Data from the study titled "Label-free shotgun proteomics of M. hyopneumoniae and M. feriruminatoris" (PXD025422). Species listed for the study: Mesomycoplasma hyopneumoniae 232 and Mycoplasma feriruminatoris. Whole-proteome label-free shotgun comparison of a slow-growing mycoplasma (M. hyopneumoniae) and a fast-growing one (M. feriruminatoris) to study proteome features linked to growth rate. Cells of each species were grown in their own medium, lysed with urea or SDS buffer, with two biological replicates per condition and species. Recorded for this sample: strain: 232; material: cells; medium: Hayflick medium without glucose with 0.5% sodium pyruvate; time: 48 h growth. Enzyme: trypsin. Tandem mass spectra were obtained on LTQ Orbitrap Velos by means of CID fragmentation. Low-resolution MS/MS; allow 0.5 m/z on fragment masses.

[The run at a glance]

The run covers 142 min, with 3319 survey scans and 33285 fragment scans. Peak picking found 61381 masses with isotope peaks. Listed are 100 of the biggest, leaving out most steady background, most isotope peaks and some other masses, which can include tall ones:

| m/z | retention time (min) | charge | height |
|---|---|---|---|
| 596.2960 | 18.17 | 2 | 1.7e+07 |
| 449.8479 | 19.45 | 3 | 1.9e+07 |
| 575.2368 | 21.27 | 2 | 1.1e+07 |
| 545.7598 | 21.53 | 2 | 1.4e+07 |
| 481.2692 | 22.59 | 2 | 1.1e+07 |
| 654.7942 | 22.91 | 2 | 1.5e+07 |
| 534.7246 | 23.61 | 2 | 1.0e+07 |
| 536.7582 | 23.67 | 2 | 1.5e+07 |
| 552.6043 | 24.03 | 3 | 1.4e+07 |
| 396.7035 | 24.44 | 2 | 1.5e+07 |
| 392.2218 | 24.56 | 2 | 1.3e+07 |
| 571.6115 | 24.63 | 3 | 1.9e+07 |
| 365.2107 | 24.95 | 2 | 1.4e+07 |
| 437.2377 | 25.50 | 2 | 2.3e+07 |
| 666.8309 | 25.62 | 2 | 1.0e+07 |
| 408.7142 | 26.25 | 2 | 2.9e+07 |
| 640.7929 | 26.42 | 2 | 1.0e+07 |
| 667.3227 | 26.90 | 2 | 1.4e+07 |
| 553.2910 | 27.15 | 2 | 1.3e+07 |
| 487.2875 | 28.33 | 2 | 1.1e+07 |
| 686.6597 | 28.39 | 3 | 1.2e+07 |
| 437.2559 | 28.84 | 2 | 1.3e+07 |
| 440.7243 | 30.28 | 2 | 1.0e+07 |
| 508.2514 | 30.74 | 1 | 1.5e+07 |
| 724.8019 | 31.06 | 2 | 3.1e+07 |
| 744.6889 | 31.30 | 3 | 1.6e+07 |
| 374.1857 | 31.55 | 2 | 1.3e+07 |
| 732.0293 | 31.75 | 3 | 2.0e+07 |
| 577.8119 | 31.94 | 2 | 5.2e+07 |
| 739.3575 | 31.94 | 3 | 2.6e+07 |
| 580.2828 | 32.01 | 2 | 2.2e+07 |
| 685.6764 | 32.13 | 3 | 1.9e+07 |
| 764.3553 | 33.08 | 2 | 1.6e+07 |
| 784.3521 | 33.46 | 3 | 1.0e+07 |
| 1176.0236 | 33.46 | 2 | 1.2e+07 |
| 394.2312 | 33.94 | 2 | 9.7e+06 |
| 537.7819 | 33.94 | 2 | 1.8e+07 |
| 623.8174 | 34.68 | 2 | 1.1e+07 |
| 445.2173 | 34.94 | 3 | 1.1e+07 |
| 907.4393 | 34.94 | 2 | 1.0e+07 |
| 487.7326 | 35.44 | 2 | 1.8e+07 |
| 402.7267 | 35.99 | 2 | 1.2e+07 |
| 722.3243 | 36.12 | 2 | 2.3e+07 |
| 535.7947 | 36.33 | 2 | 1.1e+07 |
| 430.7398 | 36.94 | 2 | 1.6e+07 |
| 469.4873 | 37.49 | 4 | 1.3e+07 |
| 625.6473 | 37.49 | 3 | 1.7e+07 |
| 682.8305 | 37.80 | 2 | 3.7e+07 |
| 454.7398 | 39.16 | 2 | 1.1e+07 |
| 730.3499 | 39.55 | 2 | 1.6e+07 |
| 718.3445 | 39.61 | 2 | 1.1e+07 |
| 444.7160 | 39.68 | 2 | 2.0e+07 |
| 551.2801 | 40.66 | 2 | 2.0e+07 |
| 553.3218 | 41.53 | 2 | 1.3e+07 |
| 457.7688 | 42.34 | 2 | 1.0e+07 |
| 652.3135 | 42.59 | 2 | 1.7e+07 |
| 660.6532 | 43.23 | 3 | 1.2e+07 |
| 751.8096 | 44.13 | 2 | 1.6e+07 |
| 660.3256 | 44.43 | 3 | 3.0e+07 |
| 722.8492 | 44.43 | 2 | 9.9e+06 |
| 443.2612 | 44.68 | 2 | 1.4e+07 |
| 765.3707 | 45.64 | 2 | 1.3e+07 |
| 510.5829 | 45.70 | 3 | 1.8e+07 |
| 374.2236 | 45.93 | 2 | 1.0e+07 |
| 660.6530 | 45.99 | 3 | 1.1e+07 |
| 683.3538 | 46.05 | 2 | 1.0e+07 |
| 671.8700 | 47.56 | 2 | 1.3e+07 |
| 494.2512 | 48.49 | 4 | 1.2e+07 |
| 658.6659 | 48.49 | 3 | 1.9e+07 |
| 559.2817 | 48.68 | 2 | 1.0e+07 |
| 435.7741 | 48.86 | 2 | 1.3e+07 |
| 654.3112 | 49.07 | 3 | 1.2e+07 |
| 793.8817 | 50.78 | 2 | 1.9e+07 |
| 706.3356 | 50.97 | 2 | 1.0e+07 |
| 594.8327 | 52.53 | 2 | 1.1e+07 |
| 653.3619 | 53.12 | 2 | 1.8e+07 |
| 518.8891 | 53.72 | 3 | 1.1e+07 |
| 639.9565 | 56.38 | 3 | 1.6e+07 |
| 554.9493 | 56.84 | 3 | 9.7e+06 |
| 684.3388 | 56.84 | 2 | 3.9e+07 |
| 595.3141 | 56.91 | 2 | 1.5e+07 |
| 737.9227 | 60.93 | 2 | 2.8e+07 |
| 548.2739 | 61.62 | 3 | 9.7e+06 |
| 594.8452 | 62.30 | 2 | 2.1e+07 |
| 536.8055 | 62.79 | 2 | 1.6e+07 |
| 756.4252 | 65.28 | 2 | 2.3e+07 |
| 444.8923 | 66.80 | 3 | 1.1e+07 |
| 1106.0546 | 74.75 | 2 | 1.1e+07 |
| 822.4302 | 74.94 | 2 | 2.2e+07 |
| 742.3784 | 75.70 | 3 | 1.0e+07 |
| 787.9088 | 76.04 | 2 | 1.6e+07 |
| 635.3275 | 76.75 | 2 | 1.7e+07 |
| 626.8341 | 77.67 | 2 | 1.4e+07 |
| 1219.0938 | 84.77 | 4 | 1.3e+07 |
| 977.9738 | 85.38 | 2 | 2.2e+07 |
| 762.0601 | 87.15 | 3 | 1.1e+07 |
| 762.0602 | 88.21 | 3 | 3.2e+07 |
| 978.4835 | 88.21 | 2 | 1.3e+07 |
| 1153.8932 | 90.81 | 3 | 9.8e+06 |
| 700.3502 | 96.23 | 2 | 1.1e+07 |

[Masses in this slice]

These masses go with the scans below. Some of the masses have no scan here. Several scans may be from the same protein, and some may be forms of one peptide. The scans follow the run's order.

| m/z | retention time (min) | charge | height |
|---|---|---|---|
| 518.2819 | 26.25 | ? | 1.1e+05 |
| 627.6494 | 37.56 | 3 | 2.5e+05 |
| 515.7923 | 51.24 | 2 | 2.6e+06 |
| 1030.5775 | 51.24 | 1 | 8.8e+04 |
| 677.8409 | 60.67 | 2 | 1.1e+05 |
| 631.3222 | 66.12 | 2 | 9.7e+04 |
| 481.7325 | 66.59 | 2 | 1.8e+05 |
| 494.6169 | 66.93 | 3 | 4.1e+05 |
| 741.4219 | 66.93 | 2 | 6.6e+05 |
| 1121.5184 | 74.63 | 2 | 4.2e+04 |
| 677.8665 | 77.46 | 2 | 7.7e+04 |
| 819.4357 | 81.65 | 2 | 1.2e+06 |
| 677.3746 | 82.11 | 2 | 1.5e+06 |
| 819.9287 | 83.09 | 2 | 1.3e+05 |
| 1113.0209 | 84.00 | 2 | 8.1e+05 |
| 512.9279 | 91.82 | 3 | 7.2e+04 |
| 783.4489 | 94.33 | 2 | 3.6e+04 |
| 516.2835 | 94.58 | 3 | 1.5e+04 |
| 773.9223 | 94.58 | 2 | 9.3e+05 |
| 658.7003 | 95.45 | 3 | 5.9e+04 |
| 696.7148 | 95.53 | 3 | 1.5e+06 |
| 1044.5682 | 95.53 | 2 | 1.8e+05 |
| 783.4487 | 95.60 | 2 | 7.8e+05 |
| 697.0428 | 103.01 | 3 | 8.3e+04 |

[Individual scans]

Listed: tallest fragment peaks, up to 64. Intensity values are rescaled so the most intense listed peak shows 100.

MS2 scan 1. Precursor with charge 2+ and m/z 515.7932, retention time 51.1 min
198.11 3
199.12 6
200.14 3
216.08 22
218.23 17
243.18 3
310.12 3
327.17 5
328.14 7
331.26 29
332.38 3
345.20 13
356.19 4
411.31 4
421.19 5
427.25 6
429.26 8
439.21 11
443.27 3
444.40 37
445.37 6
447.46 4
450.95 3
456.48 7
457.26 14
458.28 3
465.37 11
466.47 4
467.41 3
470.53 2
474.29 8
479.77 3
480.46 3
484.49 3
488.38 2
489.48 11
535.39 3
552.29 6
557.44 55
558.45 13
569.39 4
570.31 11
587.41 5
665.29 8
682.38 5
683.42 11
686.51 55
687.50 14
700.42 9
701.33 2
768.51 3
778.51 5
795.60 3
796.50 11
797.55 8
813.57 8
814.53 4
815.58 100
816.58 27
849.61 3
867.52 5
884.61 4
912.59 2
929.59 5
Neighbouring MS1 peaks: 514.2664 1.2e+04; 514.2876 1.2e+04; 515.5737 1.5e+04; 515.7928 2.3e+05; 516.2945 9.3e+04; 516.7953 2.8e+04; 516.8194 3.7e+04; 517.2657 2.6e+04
Leading candidate: TNEELLIAK, 99%
Protein: Acetate kinase (ackA, Q600F0, Mesomycoplasma hyopneumoniae)
Marked peaks:
- 198.11: b2-H2O
- 199.12: b2-NH3
- 216.08: b2
- 218.23: y2
- 327.17: b3-H2O
- 328.14: b3-NH3
- 331.26: y3
- 345.20: b3
- 444.40: y4
- 445.37: y4 M+1
- 457.26: b4-NH3
- 458.28: b4-NH3 M+1
- 465.37: y8²⁺
- 474.29: b4
- 557.44: y5
- 558.45: y5 M+1
- 569.39: b5-H2O
- 570.31: b5-NH3
- 587.41: b5
- 682.38: b6-H2O
- 683.42: b6-NH3
- 686.51: y6
- 687.50: y6 M+1
- 700.42: b6
- 701.33: b6 M+1
- 796.50: b7-NH3
- 813.57: b7
- 814.53: b7 M+1
- 815.58: y7
- 816.58: y7 M+1
- 867.52: b8-NH3
- 884.61: b8
- 912.59: y8-NH3
- 929.59: y8

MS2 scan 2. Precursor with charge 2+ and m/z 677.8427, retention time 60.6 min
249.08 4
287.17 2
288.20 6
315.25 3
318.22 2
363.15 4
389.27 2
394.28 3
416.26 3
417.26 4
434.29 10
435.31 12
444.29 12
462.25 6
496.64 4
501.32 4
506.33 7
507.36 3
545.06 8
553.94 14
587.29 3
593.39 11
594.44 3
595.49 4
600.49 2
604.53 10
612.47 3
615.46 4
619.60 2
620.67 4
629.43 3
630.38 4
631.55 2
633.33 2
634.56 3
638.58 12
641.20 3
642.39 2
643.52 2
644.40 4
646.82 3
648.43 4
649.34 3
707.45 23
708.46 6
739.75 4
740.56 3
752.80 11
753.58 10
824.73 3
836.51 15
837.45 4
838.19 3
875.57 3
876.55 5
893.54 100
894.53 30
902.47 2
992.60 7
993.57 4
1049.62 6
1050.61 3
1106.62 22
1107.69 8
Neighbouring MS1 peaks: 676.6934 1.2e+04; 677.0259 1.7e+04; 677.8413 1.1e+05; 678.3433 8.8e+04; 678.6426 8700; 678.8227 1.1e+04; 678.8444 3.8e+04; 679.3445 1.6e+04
Leading candidate: FTGGVGENSAFIR, 99%
Protein: Acetate kinase (ackA, Q600F0, Mesomycoplasma hyopneumoniae)
Marked peaks:
- 249.08: b2
- 363.15: b4
- 434.29: a5
- 435.31: y3
- 444.29: b5-H2O
- 462.25: b5
- 501.32: b6-H2O
- 506.33: y4
- 507.36: y4 M+1
- 545.06: y11-H2O²⁺
- 553.94: y11²⁺
- 593.39: y5
- 594.44: y5 M+1
- 604.53: y12²⁺
- 630.38: b7-H2O
- 631.55: b7-H2O M+1
- 648.43: b7
- 707.45: y6
- 708.46: y6 M+1
- 836.51: y7
- 837.45: y7 M+1
- 875.57: y8-H2O
- 876.55: y8-NH3
- 893.54: y8
- 894.53: y8 M+1
- 902.47: b10-H2O
- 992.60: y9
- 993.57: y9 M+1
- 1106.62: y11
- 1107.69: y11 M+1

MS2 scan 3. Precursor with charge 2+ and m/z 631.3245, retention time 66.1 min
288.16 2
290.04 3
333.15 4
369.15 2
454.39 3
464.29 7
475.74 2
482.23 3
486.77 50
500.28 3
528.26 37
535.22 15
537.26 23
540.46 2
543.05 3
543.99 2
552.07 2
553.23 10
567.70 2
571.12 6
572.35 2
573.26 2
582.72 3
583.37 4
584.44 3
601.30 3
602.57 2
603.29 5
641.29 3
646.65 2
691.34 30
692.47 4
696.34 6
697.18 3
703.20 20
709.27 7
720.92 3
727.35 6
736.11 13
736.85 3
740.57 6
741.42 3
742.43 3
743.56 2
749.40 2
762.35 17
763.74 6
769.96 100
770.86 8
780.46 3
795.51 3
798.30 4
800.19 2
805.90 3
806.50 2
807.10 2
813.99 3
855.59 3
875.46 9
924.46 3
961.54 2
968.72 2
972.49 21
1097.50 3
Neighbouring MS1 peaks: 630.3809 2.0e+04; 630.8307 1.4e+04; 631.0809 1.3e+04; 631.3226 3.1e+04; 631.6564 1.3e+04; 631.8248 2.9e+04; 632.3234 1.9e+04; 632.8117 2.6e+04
Leading candidate: GMTPLAGVAMGTR, 99%
Protein: Acetate kinase (ackA, Q600F0, Mesomycoplasma hyopneumoniae)
Marked peaks:
- 290.04: b3
- 333.15: y3
- 369.15: b4-H2O
- 464.29: y4
- 482.23: b5-H2O
- 486.77: y10²⁺
- 500.28: b5
- 528.26: y11-H2O²⁺
- 535.22: y5
- 537.26: y11²⁺
- 553.23: b6-H2O
- 691.34: y7
- 692.47: y7 M+1
- 709.27: b8-H2O
- 727.35: b8
- 762.35: y8
- 780.46: b9-H2O
- 798.30: b9
- 875.46: y9
- 972.49: y10

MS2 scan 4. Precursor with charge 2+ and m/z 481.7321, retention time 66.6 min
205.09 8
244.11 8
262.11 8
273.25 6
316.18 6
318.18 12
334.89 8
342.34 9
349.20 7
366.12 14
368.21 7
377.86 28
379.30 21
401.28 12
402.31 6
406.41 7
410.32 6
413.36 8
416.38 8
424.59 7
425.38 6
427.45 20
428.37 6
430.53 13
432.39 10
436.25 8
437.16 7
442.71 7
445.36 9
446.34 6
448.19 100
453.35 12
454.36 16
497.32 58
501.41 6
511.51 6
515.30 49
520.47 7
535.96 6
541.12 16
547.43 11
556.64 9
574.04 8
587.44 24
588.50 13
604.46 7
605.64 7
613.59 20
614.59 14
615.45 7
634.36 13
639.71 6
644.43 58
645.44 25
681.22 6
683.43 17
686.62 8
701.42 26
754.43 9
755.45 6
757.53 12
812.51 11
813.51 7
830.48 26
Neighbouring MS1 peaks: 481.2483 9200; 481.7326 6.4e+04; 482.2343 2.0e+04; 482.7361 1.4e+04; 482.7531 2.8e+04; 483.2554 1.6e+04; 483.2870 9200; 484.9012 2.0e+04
Leading candidate: NTISVWEN, 98%
Protein: Acetate kinase (ackA, Q600F0, Mesomycoplasma hyopneumoniae)
Marked peaks:
- 244.11: y2-H2O
- 262.11: y2
- 416.38: b4
- 448.19: y3
- 497.32: b5-H2O
- 515.30: b5
- 547.43: y4
- 634.36: y5
- 683.43: b6-H2O
- 701.42: b6
- 812.51: b7-H2O
- 830.48: b7

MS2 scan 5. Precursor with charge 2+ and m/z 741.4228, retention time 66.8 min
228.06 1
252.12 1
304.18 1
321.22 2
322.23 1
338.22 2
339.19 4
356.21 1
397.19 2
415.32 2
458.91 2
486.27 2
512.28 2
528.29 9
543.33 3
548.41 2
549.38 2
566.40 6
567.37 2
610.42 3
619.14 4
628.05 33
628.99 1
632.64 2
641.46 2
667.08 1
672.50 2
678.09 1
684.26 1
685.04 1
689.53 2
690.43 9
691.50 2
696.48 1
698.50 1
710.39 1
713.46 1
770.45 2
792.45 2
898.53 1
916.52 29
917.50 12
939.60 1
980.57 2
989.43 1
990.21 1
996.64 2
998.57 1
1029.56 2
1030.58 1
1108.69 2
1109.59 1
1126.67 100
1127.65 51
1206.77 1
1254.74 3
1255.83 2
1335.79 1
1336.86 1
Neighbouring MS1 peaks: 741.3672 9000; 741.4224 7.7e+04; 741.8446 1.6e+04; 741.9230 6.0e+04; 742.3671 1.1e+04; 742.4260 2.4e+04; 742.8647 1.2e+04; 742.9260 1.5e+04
Leading candidate: NLKPIPEFGPIEK, 99%
Protein: Acetate kinase (ackA, Q600F0, Mesomycoplasma hyopneumoniae)
Marked peaks:
- 339.19: b3-NH3
- 543.33: y5
- 549.38: b5-NH3
- 566.40: b5
- 567.37: b5 M+1
- 628.05: y11²⁺
- 690.43: y6
- 691.50: y6 M+1
- 792.45: b7
- 916.52: y8
- 917.50: y8 M+1
- 1029.56: y9
- 1030.58: y9 M+1
- 1108.69: y10-H2O
- 1126.67: y10
- 1127.65: y10 M+1
- 1254.74: y11
- 1255.83: y11 M+1

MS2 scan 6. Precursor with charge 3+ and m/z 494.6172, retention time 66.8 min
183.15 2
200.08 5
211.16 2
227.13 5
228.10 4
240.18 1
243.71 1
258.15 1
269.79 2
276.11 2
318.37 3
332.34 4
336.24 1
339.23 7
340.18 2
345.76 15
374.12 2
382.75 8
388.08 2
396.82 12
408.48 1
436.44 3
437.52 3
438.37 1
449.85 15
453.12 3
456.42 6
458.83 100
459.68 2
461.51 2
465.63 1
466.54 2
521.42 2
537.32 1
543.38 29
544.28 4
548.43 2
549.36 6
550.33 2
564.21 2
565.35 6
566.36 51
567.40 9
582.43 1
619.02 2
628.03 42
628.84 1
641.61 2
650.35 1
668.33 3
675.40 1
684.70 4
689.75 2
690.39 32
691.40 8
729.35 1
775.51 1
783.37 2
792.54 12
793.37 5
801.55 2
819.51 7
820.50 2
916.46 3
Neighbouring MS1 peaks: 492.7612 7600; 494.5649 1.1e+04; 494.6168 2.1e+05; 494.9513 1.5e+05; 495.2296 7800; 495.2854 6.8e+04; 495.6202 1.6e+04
Same neutral mass as scan 5, at another charge and at about the same time. Shared peaks include that scan's b5, b7, y5, y6, y8 and y11²⁺.
Leading candidate: NLKPIPEFGPIEK, 99%
Protein: Acetate kinase (ackA, Q600F0, Mesomycoplasma hyopneumoniae)
Marked peaks:
- 200.08: a2
- 227.13: b4²⁺
- 332.34: b6²⁺
- 339.23: b3-NH3
- 345.76: y6²⁺
- 396.82: b7²⁺
- 449.85: y8-H2O²⁺
- 458.83: y8²⁺
- 543.38: y5
- 544.28: y5 M+1
- 548.43: b5-H2O
- 549.36: b5-NH3
- 550.33: b5-NH3 M+1
- 566.36: b5
- 567.40: b5 M+1
- 628.03: y11²⁺
- 668.33: b12²⁺
- 690.39: y6
- 691.40: y6 M+1
- 792.54: b7
- 793.37: b7 M+1
- 819.51: y7
- 820.50: y7 M+1
- 916.46: y8

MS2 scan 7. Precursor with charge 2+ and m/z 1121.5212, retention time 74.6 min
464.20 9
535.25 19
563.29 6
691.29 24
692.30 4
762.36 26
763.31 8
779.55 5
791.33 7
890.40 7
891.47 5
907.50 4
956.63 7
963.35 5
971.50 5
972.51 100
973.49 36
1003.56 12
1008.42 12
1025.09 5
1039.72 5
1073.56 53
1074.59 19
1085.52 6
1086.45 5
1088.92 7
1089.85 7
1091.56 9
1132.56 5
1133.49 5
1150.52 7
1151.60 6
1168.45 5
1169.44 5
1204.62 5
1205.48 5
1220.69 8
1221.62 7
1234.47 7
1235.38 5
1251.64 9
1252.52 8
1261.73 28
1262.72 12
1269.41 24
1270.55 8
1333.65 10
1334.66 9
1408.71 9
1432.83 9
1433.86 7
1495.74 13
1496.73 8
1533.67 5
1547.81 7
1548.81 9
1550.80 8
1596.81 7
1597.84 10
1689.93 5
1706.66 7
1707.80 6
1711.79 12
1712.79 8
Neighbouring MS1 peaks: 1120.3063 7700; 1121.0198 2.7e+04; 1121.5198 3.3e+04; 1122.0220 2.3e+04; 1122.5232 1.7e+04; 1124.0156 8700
Leading candidate: NSQSLDTSM(+15.99)GMTPLAGVAMGTR with an M+1 precursor, 50%; or NSQSIDTSM(+15.99)GMTPLAGVAMGTR with an M+1 precursor, 50%
Protein: Acetate kinase (ackA, Q600F0, Mesomycoplasma hyopneumoniae)
Marked peaks, assuming the first:
- 464.20: y4
- 535.25: y5
- 691.29: y7
- 692.30: y7 M+1
- 762.36: y8
- 763.31: y8 M+1
- 956.63: y19²⁺
- 963.35: b9-NH3
- 972.51: y10
- 973.49: y10 M+1
- 1073.56: y11
- 1074.59: y11 M+1
- 1150.52: b11-H2O
- 1168.45: b11
- 1204.62: y12
- 1261.73: y13
- 1262.72: y13 M+1
- 1269.41: b12
- 1270.55: b12 M+1
- 1408.71: y14
- 1495.74: y15
- 1496.73: y15 M+1
- 1533.67: b15-NH3
- 1550.80: b15
- 1596.81: y16
- 1706.66: b17
- 1707.80: b17 M+1
- 1711.79: y17
- 1712.79: y17 M+1

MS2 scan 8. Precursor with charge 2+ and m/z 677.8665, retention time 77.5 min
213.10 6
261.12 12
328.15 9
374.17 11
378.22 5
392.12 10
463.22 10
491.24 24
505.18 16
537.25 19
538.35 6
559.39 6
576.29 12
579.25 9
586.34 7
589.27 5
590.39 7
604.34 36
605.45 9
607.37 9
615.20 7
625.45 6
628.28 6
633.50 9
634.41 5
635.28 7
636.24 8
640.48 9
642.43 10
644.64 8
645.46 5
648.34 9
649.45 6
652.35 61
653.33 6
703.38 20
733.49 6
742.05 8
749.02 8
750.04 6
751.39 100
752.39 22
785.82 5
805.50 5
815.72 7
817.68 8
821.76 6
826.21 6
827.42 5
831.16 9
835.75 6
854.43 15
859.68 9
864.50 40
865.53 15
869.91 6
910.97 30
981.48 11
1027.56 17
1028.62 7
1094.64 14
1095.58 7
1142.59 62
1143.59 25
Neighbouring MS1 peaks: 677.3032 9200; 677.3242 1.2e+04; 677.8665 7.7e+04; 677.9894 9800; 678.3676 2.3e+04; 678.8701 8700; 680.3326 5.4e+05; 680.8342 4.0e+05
Leading candidate: IVDYLVN(+0.98)YINK, 95%
Protein: Acetate kinase (ackA, Q600F0, Mesomycoplasma hyopneumoniae)
Marked peaks:
- 213.10: b2
- 261.12: y2
- 328.15: b3
- 374.17: y3
- 463.22: a4
- 491.24: b4
- 537.25: y4
- 538.35: y4 M+1
- 576.29: a5
- 586.34: b5-H2O
- 604.34: b5
- 605.45: b5 M+1
- 635.28: y5-NH3
- 652.35: y5
- 653.33: y5 M+1
- 703.38: b6
- 751.39: y6
- 752.39: y6 M+1
- 864.50: y7
- 865.53: y7 M+1
- 981.48: b8
- 1027.56: y8
- 1028.62: y8 M+1
- 1094.64: b9
- 1095.58: b9 M+1
- 1142.59: y9
- 1143.59: y9 M+1

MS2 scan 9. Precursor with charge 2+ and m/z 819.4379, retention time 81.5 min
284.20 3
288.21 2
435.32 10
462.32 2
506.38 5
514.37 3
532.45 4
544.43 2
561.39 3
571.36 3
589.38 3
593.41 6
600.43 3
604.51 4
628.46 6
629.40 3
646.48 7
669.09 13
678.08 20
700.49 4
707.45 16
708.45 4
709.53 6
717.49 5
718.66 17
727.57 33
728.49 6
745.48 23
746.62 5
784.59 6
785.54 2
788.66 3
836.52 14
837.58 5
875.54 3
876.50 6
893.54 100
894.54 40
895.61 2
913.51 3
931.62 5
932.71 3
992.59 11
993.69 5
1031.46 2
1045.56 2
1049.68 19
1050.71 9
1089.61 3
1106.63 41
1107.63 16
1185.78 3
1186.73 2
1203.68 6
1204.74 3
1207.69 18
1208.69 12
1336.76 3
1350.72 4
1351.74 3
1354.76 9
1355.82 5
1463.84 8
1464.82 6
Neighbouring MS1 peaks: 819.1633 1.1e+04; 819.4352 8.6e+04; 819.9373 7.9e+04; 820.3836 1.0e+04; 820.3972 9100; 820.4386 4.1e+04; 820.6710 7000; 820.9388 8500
Against scan 2, the neutral mass is about 283.19 Da heavier. The peaks in common include that scan's y4, y5, y6, y7, y8, y9, y11 and y12²⁺. Moved by the same mass: scan 2's b2 to 532.45 (b5 here), b4 to 646.48 (b7 here), b5 to 745.48 (b8 here), b7 to 931.62 (b10 here).
Leading candidate: ALVFTGGVGENSAFIR, 99%
Protein: Acetate kinase (ackA, Q600F0, Mesomycoplasma hyopneumoniae)
Marked peaks:
- 284.20: b3
- 288.21: y2
- 435.32: y3
- 506.38: y4
- 514.37: b5-H2O
- 532.45: b5
- 561.39: a6
- 571.36: b6-H2O
- 589.38: b6
- 593.41: y5
- 604.51: y12²⁺
- 628.46: b7-H2O
- 646.48: b7
- 669.09: y13-H2O²⁺
- 678.08: y13²⁺
- 707.45: y6
- 708.45: y6 M+1
- 717.49: a8
- 718.66: y14-H2O²⁺
- 727.57: y14²⁺
- 745.48: b8
- 746.62: b8 M+1
- 784.59: b9-H2O
- 785.54: b9-H2O M+1
- 836.52: y7
- 837.58: y7 M+1
- 875.54: y8-H2O
- 876.50: y8-NH3
- 893.54: y8
- 894.54: y8 M+1
- 913.51: b10-H2O
- 931.62: b10
- 932.71: b10 M+1
- 992.59: y9
- 993.69: y9 M+1
- 1045.56: b11
- 1049.68: y10
- 1050.71: y10 M+1
- 1089.61: y11-NH3
- 1106.63: y11
- 1107.63: y11 M+1
- 1185.78: b13-H2O
- 1203.68: b13
- 1204.74: b13 M+1
- 1207.69: y12
- 1208.69: y12 M+1
- 1336.76: y13-H2O
- 1350.72: b14
- 1351.74: b14 M+1
- 1354.76: y13
- 1355.82: y13 M+1
- 1463.84: b15
- 1464.82: b15 M+1

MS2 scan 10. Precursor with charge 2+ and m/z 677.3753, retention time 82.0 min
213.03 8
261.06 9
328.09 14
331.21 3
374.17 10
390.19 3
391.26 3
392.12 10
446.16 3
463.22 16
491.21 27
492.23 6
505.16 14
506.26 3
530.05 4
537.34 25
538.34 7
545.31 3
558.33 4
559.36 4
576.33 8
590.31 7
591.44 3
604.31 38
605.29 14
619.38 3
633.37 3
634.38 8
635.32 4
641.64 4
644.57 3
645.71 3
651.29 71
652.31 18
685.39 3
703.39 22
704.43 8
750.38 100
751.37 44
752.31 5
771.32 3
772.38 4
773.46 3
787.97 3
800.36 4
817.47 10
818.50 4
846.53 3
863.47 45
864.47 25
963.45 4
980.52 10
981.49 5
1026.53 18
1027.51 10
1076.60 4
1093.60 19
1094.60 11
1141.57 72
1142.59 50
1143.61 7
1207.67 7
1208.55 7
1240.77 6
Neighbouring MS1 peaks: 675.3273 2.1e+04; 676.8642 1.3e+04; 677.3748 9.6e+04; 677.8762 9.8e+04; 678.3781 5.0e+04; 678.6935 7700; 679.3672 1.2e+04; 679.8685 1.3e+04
Compared with scan 8, the neutral mass is about 0.98 Da lighter. Recurring here: scan 8's b2, b3, b4, b5, b6, y2, y3 and y4.
Leading candidate: IVDYLVNYINK, 99%
Protein: Acetate kinase (ackA, Q600F0, Mesomycoplasma hyopneumoniae)
Marked peaks:
- 213.03: b2
- 261.06: y2
- 328.09: b3
- 374.17: y3
- 463.22: a4
- 491.21: b4
- 492.23: b4 M+1
- 537.34: y4
- 538.34: y4 M+1
- 576.33: a5
- 604.31: b5
- 605.29: b5 M+1
- 633.37: y5-H2O
- 634.38: y5-NH3
- 635.32: y5-NH3 M+1
- 651.29: y5
- 652.31: y5 M+1
- 685.39: b6-H2O
- 703.39: b6
- 704.43: b6 M+1
- 750.38: y6
- 751.37: y6 M+1
- 800.36: b7-NH3
- 817.47: b7
- 818.50: b7 M+1
- 846.53: y7-NH3
- 863.47: y7
- 864.47: y7 M+1
- 963.45: b8-NH3
- 980.52: b8
- 981.49: b8 M+1
- 1026.53: y8
- 1027.51: y8 M+1
- 1076.60: b9-NH3
- 1093.60: b9
- 1094.60: b9 M+1
- 1141.57: y9
- 1142.59: y9 M+1
- 1207.67: b10
- 1208.55: b10 M+1
- 1240.77: y10

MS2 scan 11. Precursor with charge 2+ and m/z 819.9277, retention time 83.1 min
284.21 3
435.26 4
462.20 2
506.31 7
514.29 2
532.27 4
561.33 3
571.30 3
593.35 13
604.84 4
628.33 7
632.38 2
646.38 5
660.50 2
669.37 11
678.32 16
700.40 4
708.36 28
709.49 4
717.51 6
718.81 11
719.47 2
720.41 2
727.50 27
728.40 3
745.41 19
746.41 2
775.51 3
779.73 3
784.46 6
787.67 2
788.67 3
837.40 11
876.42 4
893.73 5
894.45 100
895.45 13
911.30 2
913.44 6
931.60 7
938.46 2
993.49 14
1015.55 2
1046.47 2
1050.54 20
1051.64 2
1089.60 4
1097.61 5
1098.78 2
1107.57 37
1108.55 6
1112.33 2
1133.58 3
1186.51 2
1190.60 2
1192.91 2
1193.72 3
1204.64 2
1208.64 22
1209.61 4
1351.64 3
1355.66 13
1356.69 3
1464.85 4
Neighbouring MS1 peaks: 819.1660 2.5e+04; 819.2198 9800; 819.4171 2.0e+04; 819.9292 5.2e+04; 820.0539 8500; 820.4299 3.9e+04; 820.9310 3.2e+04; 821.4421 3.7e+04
Relative to scan 9, this peptide measures about 0.98 Da heavier. Shared peaks include that scan's b7, b8, b10, y3, y4, y5, y12²⁺ and y13²⁺.
Leading candidate: ALVFTGGVGEN(+0.98)SAFIR, 99%
Protein: Acetate kinase (ackA, Q600F0, Mesomycoplasma hyopneumoniae)
Marked peaks:
- 284.21: b3
- 435.26: y3
- 506.31: y4
- 514.29: b5-H2O
- 532.27: b5
- 561.33: a6
- 571.30: b6-H2O
- 593.35: y5
- 604.84: y12²⁺
- 628.33: b7-H2O
- 646.38: b7
- 669.37: y13-H2O²⁺
- 678.32: y13²⁺
- 708.36: y6
- 709.49: y6 M+1
- 717.51: a8
- 718.81: y14-H2O²⁺
- 727.50: b8-H2O
- 728.40: b8-H2O M+1
- 745.41: b8
- 746.41: b8 M+1
- 837.40: y7
- 876.42: y8-H2O
- 894.45: y8
- 895.45: y8 M+1
- 913.44: b10-H2O
- 931.60: b10
- 993.49: y9
- 1046.47: b11
- 1050.54: y10
- 1051.64: y10 M+1
- 1089.60: y11-H2O
- 1107.57: y11
- 1108.55: y11 M+1
- 1133.58: b12
- 1186.51: b13-H2O
- 1190.60: y12-H2O
- 1204.64: b13
- 1208.64: y12
- 1209.61: y12 M+1
- 1351.64: b14
- 1355.66: y13
- 1356.69: y13 M+1
- 1464.85: b15

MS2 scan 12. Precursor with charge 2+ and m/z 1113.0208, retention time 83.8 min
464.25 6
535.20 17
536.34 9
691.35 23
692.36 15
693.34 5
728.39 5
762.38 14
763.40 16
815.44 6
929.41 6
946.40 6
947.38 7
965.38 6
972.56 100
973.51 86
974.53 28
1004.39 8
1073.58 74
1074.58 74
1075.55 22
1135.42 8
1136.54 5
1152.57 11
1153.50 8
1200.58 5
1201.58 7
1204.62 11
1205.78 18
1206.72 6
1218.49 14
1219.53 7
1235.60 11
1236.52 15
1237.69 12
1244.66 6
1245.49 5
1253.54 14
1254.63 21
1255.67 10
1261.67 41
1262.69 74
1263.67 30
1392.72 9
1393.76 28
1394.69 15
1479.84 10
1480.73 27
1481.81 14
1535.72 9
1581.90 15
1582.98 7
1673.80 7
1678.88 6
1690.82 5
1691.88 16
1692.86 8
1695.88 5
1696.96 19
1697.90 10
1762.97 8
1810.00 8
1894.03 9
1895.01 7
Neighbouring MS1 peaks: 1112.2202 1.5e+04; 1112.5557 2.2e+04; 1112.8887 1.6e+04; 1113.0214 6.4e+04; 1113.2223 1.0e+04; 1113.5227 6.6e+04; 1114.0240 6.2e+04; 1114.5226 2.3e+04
Leading candidate: NSQSLDTSMGMTPLAGVAMGTR, 50%; or NSQSIDTSMGMTPLAGVAMGTR, 50%
Protein: Acetate kinase (ackA, Q600F0, Mesomycoplasma hyopneumoniae)
Marked peaks, assuming the first:
- 464.25: y4
- 535.20: y5
- 691.35: y7
- 728.39: b7-H2O
- 762.38: y8
- 815.44: b8-H2O
- 946.40: b9-H2O
- 947.38: b9-NH3
- 972.56: y10
- 1004.39: b10-NH3
- 1073.58: y11
- 1135.42: b11-NH3
- 1136.54: b11-NH3 M+1
- 1152.57: b11
- 1153.50: b11 M+1
- 1204.62: y12
- 1236.52: b12-NH3
- 1237.69: b12-NH3 M+1
- 1244.66: y13-NH3
- 1245.49: y13-NH3 M+1
- 1253.54: b12
- 1261.67: y13
- 1392.72: y14
- 1479.84: y15
- 1673.80: b17-NH3
- 1678.88: y17-NH3
- 1690.82: b17
- 1695.88: y17

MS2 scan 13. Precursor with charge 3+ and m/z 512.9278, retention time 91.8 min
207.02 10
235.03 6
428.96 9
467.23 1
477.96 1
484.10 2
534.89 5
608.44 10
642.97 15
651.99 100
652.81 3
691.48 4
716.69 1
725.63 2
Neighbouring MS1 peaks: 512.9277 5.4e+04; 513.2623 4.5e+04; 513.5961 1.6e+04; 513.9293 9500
Leading candidate: SFSFSEIDHLLNK, 90%
Protein: Acetate kinase (ackA, Q600F0, Mesomycoplasma hyopneumoniae)
Marked peaks:
- 207.02: a2
- 235.03: b2
- 428.96: y11-H2O³⁺
- 534.89: y9²⁺
- 608.44: y10²⁺
- 642.97: y11-H2O²⁺
- 651.99: y11²⁺

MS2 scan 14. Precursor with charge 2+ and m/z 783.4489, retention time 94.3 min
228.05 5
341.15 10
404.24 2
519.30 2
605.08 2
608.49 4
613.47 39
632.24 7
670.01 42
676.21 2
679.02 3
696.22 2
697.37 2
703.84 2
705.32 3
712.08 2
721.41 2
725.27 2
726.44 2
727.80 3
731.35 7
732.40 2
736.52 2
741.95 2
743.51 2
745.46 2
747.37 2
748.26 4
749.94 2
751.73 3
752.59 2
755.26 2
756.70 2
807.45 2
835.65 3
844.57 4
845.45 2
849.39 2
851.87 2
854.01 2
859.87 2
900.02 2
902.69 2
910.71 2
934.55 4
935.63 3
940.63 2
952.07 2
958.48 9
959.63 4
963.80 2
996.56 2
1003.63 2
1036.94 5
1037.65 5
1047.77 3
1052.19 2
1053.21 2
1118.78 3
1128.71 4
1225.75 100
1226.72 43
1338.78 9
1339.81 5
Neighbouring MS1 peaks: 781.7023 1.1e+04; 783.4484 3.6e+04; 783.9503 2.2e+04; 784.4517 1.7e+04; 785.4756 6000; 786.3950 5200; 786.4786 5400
Leading candidate: VQIPGLNLVLDQEK, 99%
Protein: Acetate kinase (ackA, Q600F0, Mesomycoplasma hyopneumoniae)
Marked peaks:
- 228.05: b2
- 341.15: b3
- 404.24: y3
- 519.30: y4
- 608.49: b6
- 613.47: y11²⁺
- 632.24: y5
- 670.01: y12²⁺
- 705.32: b7-NH3
- 731.35: y6
- 732.40: y6 M+1
- 807.45: a8
- 835.65: b8
- 844.57: y7
- 845.45: y7 M+1
- 934.55: b9
- 958.48: y8
- 959.63: y8 M+1
- 1047.77: b10
- 1128.71: y10
- 1225.75: y11
- 1226.72: y11 M+1
- 1338.78: y12
- 1339.81: y12 M+1

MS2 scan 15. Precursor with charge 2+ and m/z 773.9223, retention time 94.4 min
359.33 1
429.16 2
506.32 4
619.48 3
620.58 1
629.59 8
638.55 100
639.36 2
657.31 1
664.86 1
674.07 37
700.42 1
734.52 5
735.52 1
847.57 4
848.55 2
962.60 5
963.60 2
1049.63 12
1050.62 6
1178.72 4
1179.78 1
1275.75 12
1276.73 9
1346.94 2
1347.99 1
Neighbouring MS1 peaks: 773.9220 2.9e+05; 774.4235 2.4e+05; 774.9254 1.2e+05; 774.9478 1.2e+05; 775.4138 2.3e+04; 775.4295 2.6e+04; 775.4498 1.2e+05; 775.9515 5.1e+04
Leading candidate: ISAPESDLDIFVIK, 99%
Protein: Acetate kinase (ackA, Q600F0, Mesomycoplasma hyopneumoniae)
Marked peaks:
- 359.33: y3
- 506.32: y4
- 619.48: y5
- 620.58: y5 M+1
- 629.59: y11-H2O²⁺
- 638.55: y11²⁺
- 674.07: y12²⁺
- 700.42: b7
- 734.52: y6
- 735.52: y6 M+1
- 847.57: y7
- 848.55: y7 M+1
- 962.60: y8
- 963.60: y8 M+1
- 1049.63: y9
- 1050.62: y9 M+1
- 1178.72: y10
- 1179.78: y10 M+1
- 1275.75: y11
- 1276.73: y11 M+1

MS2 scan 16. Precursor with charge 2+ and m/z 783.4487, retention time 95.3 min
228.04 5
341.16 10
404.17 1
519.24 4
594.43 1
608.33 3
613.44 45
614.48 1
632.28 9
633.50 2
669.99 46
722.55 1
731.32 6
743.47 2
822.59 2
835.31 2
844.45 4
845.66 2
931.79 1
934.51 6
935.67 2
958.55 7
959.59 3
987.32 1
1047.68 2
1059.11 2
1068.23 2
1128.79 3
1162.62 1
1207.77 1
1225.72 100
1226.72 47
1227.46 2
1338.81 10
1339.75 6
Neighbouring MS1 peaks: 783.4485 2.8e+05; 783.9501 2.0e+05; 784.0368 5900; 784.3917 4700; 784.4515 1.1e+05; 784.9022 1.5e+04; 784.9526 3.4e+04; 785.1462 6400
Same precursor as scan 14. Recurring here: scan 14's y6, y7, y8, y10, y11, y11²⁺, y12 and y12²⁺.
Leading candidate: VQIPGLNLVLDQEK, 99%
Protein: Acetate kinase (ackA, Q600F0, Mesomycoplasma hyopneumoniae)
Marked peaks:
- 228.04: b2
- 341.16: b3
- 404.17: y3
- 519.24: y4
- 608.33: b6
- 613.44: y11²⁺
- 632.28: y5
- 669.99: y12²⁺
- 731.32: y6
- 844.45: y7
- 934.51: b9
- 935.67: b9 M+1
- 958.55: y8
- 959.59: y8 M+1
- 1047.68: b10
- 1128.79: y10
- 1162.62: b11
- 1225.72: y11
- 1226.72: y11 M+1
- 1338.81: y12
- 1339.75: y12 M+1

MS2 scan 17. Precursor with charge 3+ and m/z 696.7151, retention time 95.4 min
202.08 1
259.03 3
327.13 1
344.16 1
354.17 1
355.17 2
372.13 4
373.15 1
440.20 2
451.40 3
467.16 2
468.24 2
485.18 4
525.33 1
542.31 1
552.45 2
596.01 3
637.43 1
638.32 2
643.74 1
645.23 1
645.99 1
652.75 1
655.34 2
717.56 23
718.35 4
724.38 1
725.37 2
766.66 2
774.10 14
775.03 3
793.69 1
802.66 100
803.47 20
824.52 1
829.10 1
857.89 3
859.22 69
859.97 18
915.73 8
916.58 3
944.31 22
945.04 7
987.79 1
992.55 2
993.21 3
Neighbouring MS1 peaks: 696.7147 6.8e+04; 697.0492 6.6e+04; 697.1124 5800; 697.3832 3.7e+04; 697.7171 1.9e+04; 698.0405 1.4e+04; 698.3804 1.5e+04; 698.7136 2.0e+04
Leading candidate: NSGLLGLSGVSSDLRDVISAK, 99%
Protein: Acetate kinase (ackA, Q600F0, Mesomycoplasma hyopneumoniae)
Marked peaks:
- 259.03: b3
- 372.13: b4
- 373.15: b4 M+1
- 451.40: y8²⁺
- 467.16: b5-H2O
- 485.18: b5
- 552.45: y10²⁺
- 596.01: y11²⁺
- 717.56: y14²⁺
- 774.10: y15²⁺
- 802.66: y16²⁺
- 859.22: y17²⁺
- 915.73: y18²⁺
- 944.31: y19²⁺

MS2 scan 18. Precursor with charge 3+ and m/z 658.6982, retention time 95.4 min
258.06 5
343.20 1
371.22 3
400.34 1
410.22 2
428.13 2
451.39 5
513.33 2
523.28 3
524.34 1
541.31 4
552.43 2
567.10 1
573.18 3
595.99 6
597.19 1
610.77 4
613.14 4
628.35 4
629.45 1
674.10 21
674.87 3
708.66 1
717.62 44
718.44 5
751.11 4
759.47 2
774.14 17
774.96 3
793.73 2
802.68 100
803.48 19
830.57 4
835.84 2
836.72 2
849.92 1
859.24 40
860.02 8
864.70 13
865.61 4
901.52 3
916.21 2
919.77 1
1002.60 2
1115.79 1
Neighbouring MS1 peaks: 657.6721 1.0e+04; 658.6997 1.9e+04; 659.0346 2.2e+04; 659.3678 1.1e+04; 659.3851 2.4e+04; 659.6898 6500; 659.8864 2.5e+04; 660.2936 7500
Relative to scan 17, the neutral mass is about 114.05 Da lighter. Shared peaks include scan 17's y8²⁺, y10²⁺, y11²⁺, y14²⁺, y15²⁺, y16²⁺ and y17²⁺. Shifted by that mass: that scan's b4 to 258.06 (b3 here), b5 to 371.22 (b4 here).
Leading candidate: SGLLGLSGVSSDLRDVISAK, 90%
Protein: Acetate kinase (ackA, Q600F0, Mesomycoplasma hyopneumoniae)
Marked peaks:
- 258.06: b3
- 371.22: b4
- 410.22: b5-H2O
- 451.39: y8²⁺
- 523.28: b6-H2O
- 524.34: b6-H2O M+1
- 541.31: b6
- 552.43: y10²⁺
- 595.99: y11²⁺
- 628.35: b7
- 629.45: b7 M+1
- 674.10: y13²⁺
- 717.62: y14²⁺
- 774.14: y15²⁺
- 802.68: y16²⁺
- 859.24: y17²⁺
- 901.52: y8

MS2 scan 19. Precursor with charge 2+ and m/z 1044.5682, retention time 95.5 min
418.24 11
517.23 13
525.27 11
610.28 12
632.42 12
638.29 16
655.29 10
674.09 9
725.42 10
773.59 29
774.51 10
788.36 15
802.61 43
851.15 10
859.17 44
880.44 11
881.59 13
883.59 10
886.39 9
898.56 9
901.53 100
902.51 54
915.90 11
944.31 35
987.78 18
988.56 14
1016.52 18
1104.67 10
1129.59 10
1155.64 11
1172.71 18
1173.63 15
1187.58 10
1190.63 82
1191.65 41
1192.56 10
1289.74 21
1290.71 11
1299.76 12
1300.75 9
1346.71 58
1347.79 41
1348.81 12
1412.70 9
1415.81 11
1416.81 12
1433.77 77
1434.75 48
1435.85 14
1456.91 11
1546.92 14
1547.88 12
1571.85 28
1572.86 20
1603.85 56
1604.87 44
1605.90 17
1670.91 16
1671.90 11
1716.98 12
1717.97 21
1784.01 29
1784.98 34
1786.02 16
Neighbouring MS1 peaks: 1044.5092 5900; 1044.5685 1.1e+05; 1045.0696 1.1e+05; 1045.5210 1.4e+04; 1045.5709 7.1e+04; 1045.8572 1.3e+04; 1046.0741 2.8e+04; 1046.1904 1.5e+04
The same neutral mass as scan 17, at another charge and at about the same time. Shared peaks include that scan's y16²⁺, y17²⁺ and y19²⁺.
Leading candidate: NSGLLGLSGVSSDLRDVISAK, 99%
Protein: Acetate kinase (ackA, Q600F0, Mesomycoplasma hyopneumoniae)
Marked peaks:
- 418.24: y4
- 517.23: y5
- 525.27: b6-NH3
- 632.42: y6
- 638.29: b7-NH3
- 655.29: b7
- 674.09: y13²⁺
- 725.42: b8-NH3
- 788.36: y7
- 802.61: y16²⁺
- 859.17: y17²⁺
- 880.44: b10-H2O
- 883.59: y8-H2O or b18-H2O²⁺
- 898.56: b10
- 901.53: y8
- 902.51: y8 M+1
- 944.31: y19²⁺
- 987.78: y20²⁺
- 1016.52: y9
- 1187.58: b13
- 1190.63: y11
- 1191.65: y11 M+1
- 1289.74: y12
- 1290.71: y12 M+1
- 1346.71: y13
- 1347.79: y13 M+1
- 1433.77: y14
- 1434.75: y14 M+1
- 1456.91: b15
- 1546.92: y15
- 1547.88: y15 M+1
- 1571.85: b16
- 1572.86: b16 M+1
- 1603.85: y16
- 1604.87: y16 M+1
- 1670.91: b17
- 1671.90: b17 M+1
- 1716.98: y17
- 1784.01: b18
- 1784.98: b18 M+1

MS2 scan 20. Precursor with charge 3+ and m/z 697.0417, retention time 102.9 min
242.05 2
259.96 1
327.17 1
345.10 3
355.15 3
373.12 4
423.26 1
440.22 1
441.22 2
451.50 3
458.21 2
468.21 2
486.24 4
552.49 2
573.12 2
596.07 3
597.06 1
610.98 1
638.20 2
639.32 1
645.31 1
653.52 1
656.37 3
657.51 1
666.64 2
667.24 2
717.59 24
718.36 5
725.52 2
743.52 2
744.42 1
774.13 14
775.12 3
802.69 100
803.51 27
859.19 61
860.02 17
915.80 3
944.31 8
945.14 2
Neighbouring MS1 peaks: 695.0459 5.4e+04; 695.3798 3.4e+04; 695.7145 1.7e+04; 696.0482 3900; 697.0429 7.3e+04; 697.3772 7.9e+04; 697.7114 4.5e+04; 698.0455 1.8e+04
Against scan 17, the neutral mass is about 0.98 Da heavier. The peaks in common include that scan's y10²⁺, y11²⁺, y14²⁺, y15²⁺, y16²⁺, y17²⁺, y18²⁺ and y19²⁺.
Leading candidate: N(+0.98)SGLLGLSGVSSDLRDVISAK, 95%
Protein: Acetate kinase (ackA, Q600F0, Mesomycoplasma hyopneumoniae)
Marked peaks:
- 242.05: b3-H2O
- 345.10: a4
- 355.15: b4-H2O
- 373.12: b4
- 451.50: y8²⁺
- 458.21: a5
- 486.24: b5
- 552.49: y10²⁺
- 596.07: y11²⁺
- 656.37: b7
- 657.51: b7 M+1
- 717.59: y14²⁺
- 774.13: y15²⁺
- 802.69: y16²⁺
- 859.19: y17²⁺
- 915.80: y18²⁺
- 944.31: y19²⁺

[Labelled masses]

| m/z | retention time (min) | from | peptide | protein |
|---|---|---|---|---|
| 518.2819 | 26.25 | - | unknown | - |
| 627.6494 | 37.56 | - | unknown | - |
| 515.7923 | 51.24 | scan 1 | TNEELLIAK | ackA |
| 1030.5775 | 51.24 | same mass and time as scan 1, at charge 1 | TNEELLIAK | ackA |
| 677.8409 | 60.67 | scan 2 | FTGGVGENSAFIR | ackA |
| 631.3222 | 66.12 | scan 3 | GMTPLAGVAMGTR | ackA |
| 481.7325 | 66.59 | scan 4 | NTISVWEN | ackA |
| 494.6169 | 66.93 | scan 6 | NLKPIPEFGPIEK | ackA |
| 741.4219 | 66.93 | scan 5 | NLKPIPEFGPIEK | ackA |
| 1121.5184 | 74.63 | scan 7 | NSQSLDTSM(+15.99)GMTPLAGVAMGTR with an M+1 precursor (I or L uncertain) | ackA |
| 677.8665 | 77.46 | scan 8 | IVDYLVN(+0.98)YINK | ackA |
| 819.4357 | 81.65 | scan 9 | ALVFTGGVGENSAFIR | ackA |
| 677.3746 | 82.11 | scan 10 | IVDYLVNYINK | ackA |
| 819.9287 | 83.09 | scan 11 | ALVFTGGVGEN(+0.98)SAFIR | ackA |
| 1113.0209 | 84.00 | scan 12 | NSQSLDTSMGMTPLAGVAMGTR (I or L uncertain) | ackA |
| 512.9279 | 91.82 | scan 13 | SFSFSEIDHLLNK | ackA |
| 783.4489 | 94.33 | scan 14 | VQIPGLNLVLDQEK | ackA |
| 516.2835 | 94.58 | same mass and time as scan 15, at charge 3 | ISAPESDLDIFVIK | ackA |
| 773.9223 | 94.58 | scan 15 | ISAPESDLDIFVIK | ackA |
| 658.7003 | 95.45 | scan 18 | SGLLGLSGVSSDLRDVISAK | ackA |
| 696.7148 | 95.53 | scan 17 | NSGLLGLSGVSSDLRDVISAK | ackA |
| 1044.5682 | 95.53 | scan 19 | NSGLLGLSGVSSDLRDVISAK | ackA |
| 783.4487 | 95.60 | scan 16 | VQIPGLNLVLDQEK | ackA |
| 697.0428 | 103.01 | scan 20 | N(+0.98)SGLLGLSGVSSDLRDVISAK | ackA |

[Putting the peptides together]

- Scans 1, 2, 3, 4, 5, 6, 7, 8, 9, 10, 11, 12, 13, 14, 15, 16, 17, 18, 19 and 20: 13 peptides of Acetate kinase (ackA, Q600F0, Mesomycoplasma hyopneumoniae). These scans cover residues 217-238, 255-288, 306-316, 323-338 and 345-402 of its 402 residues.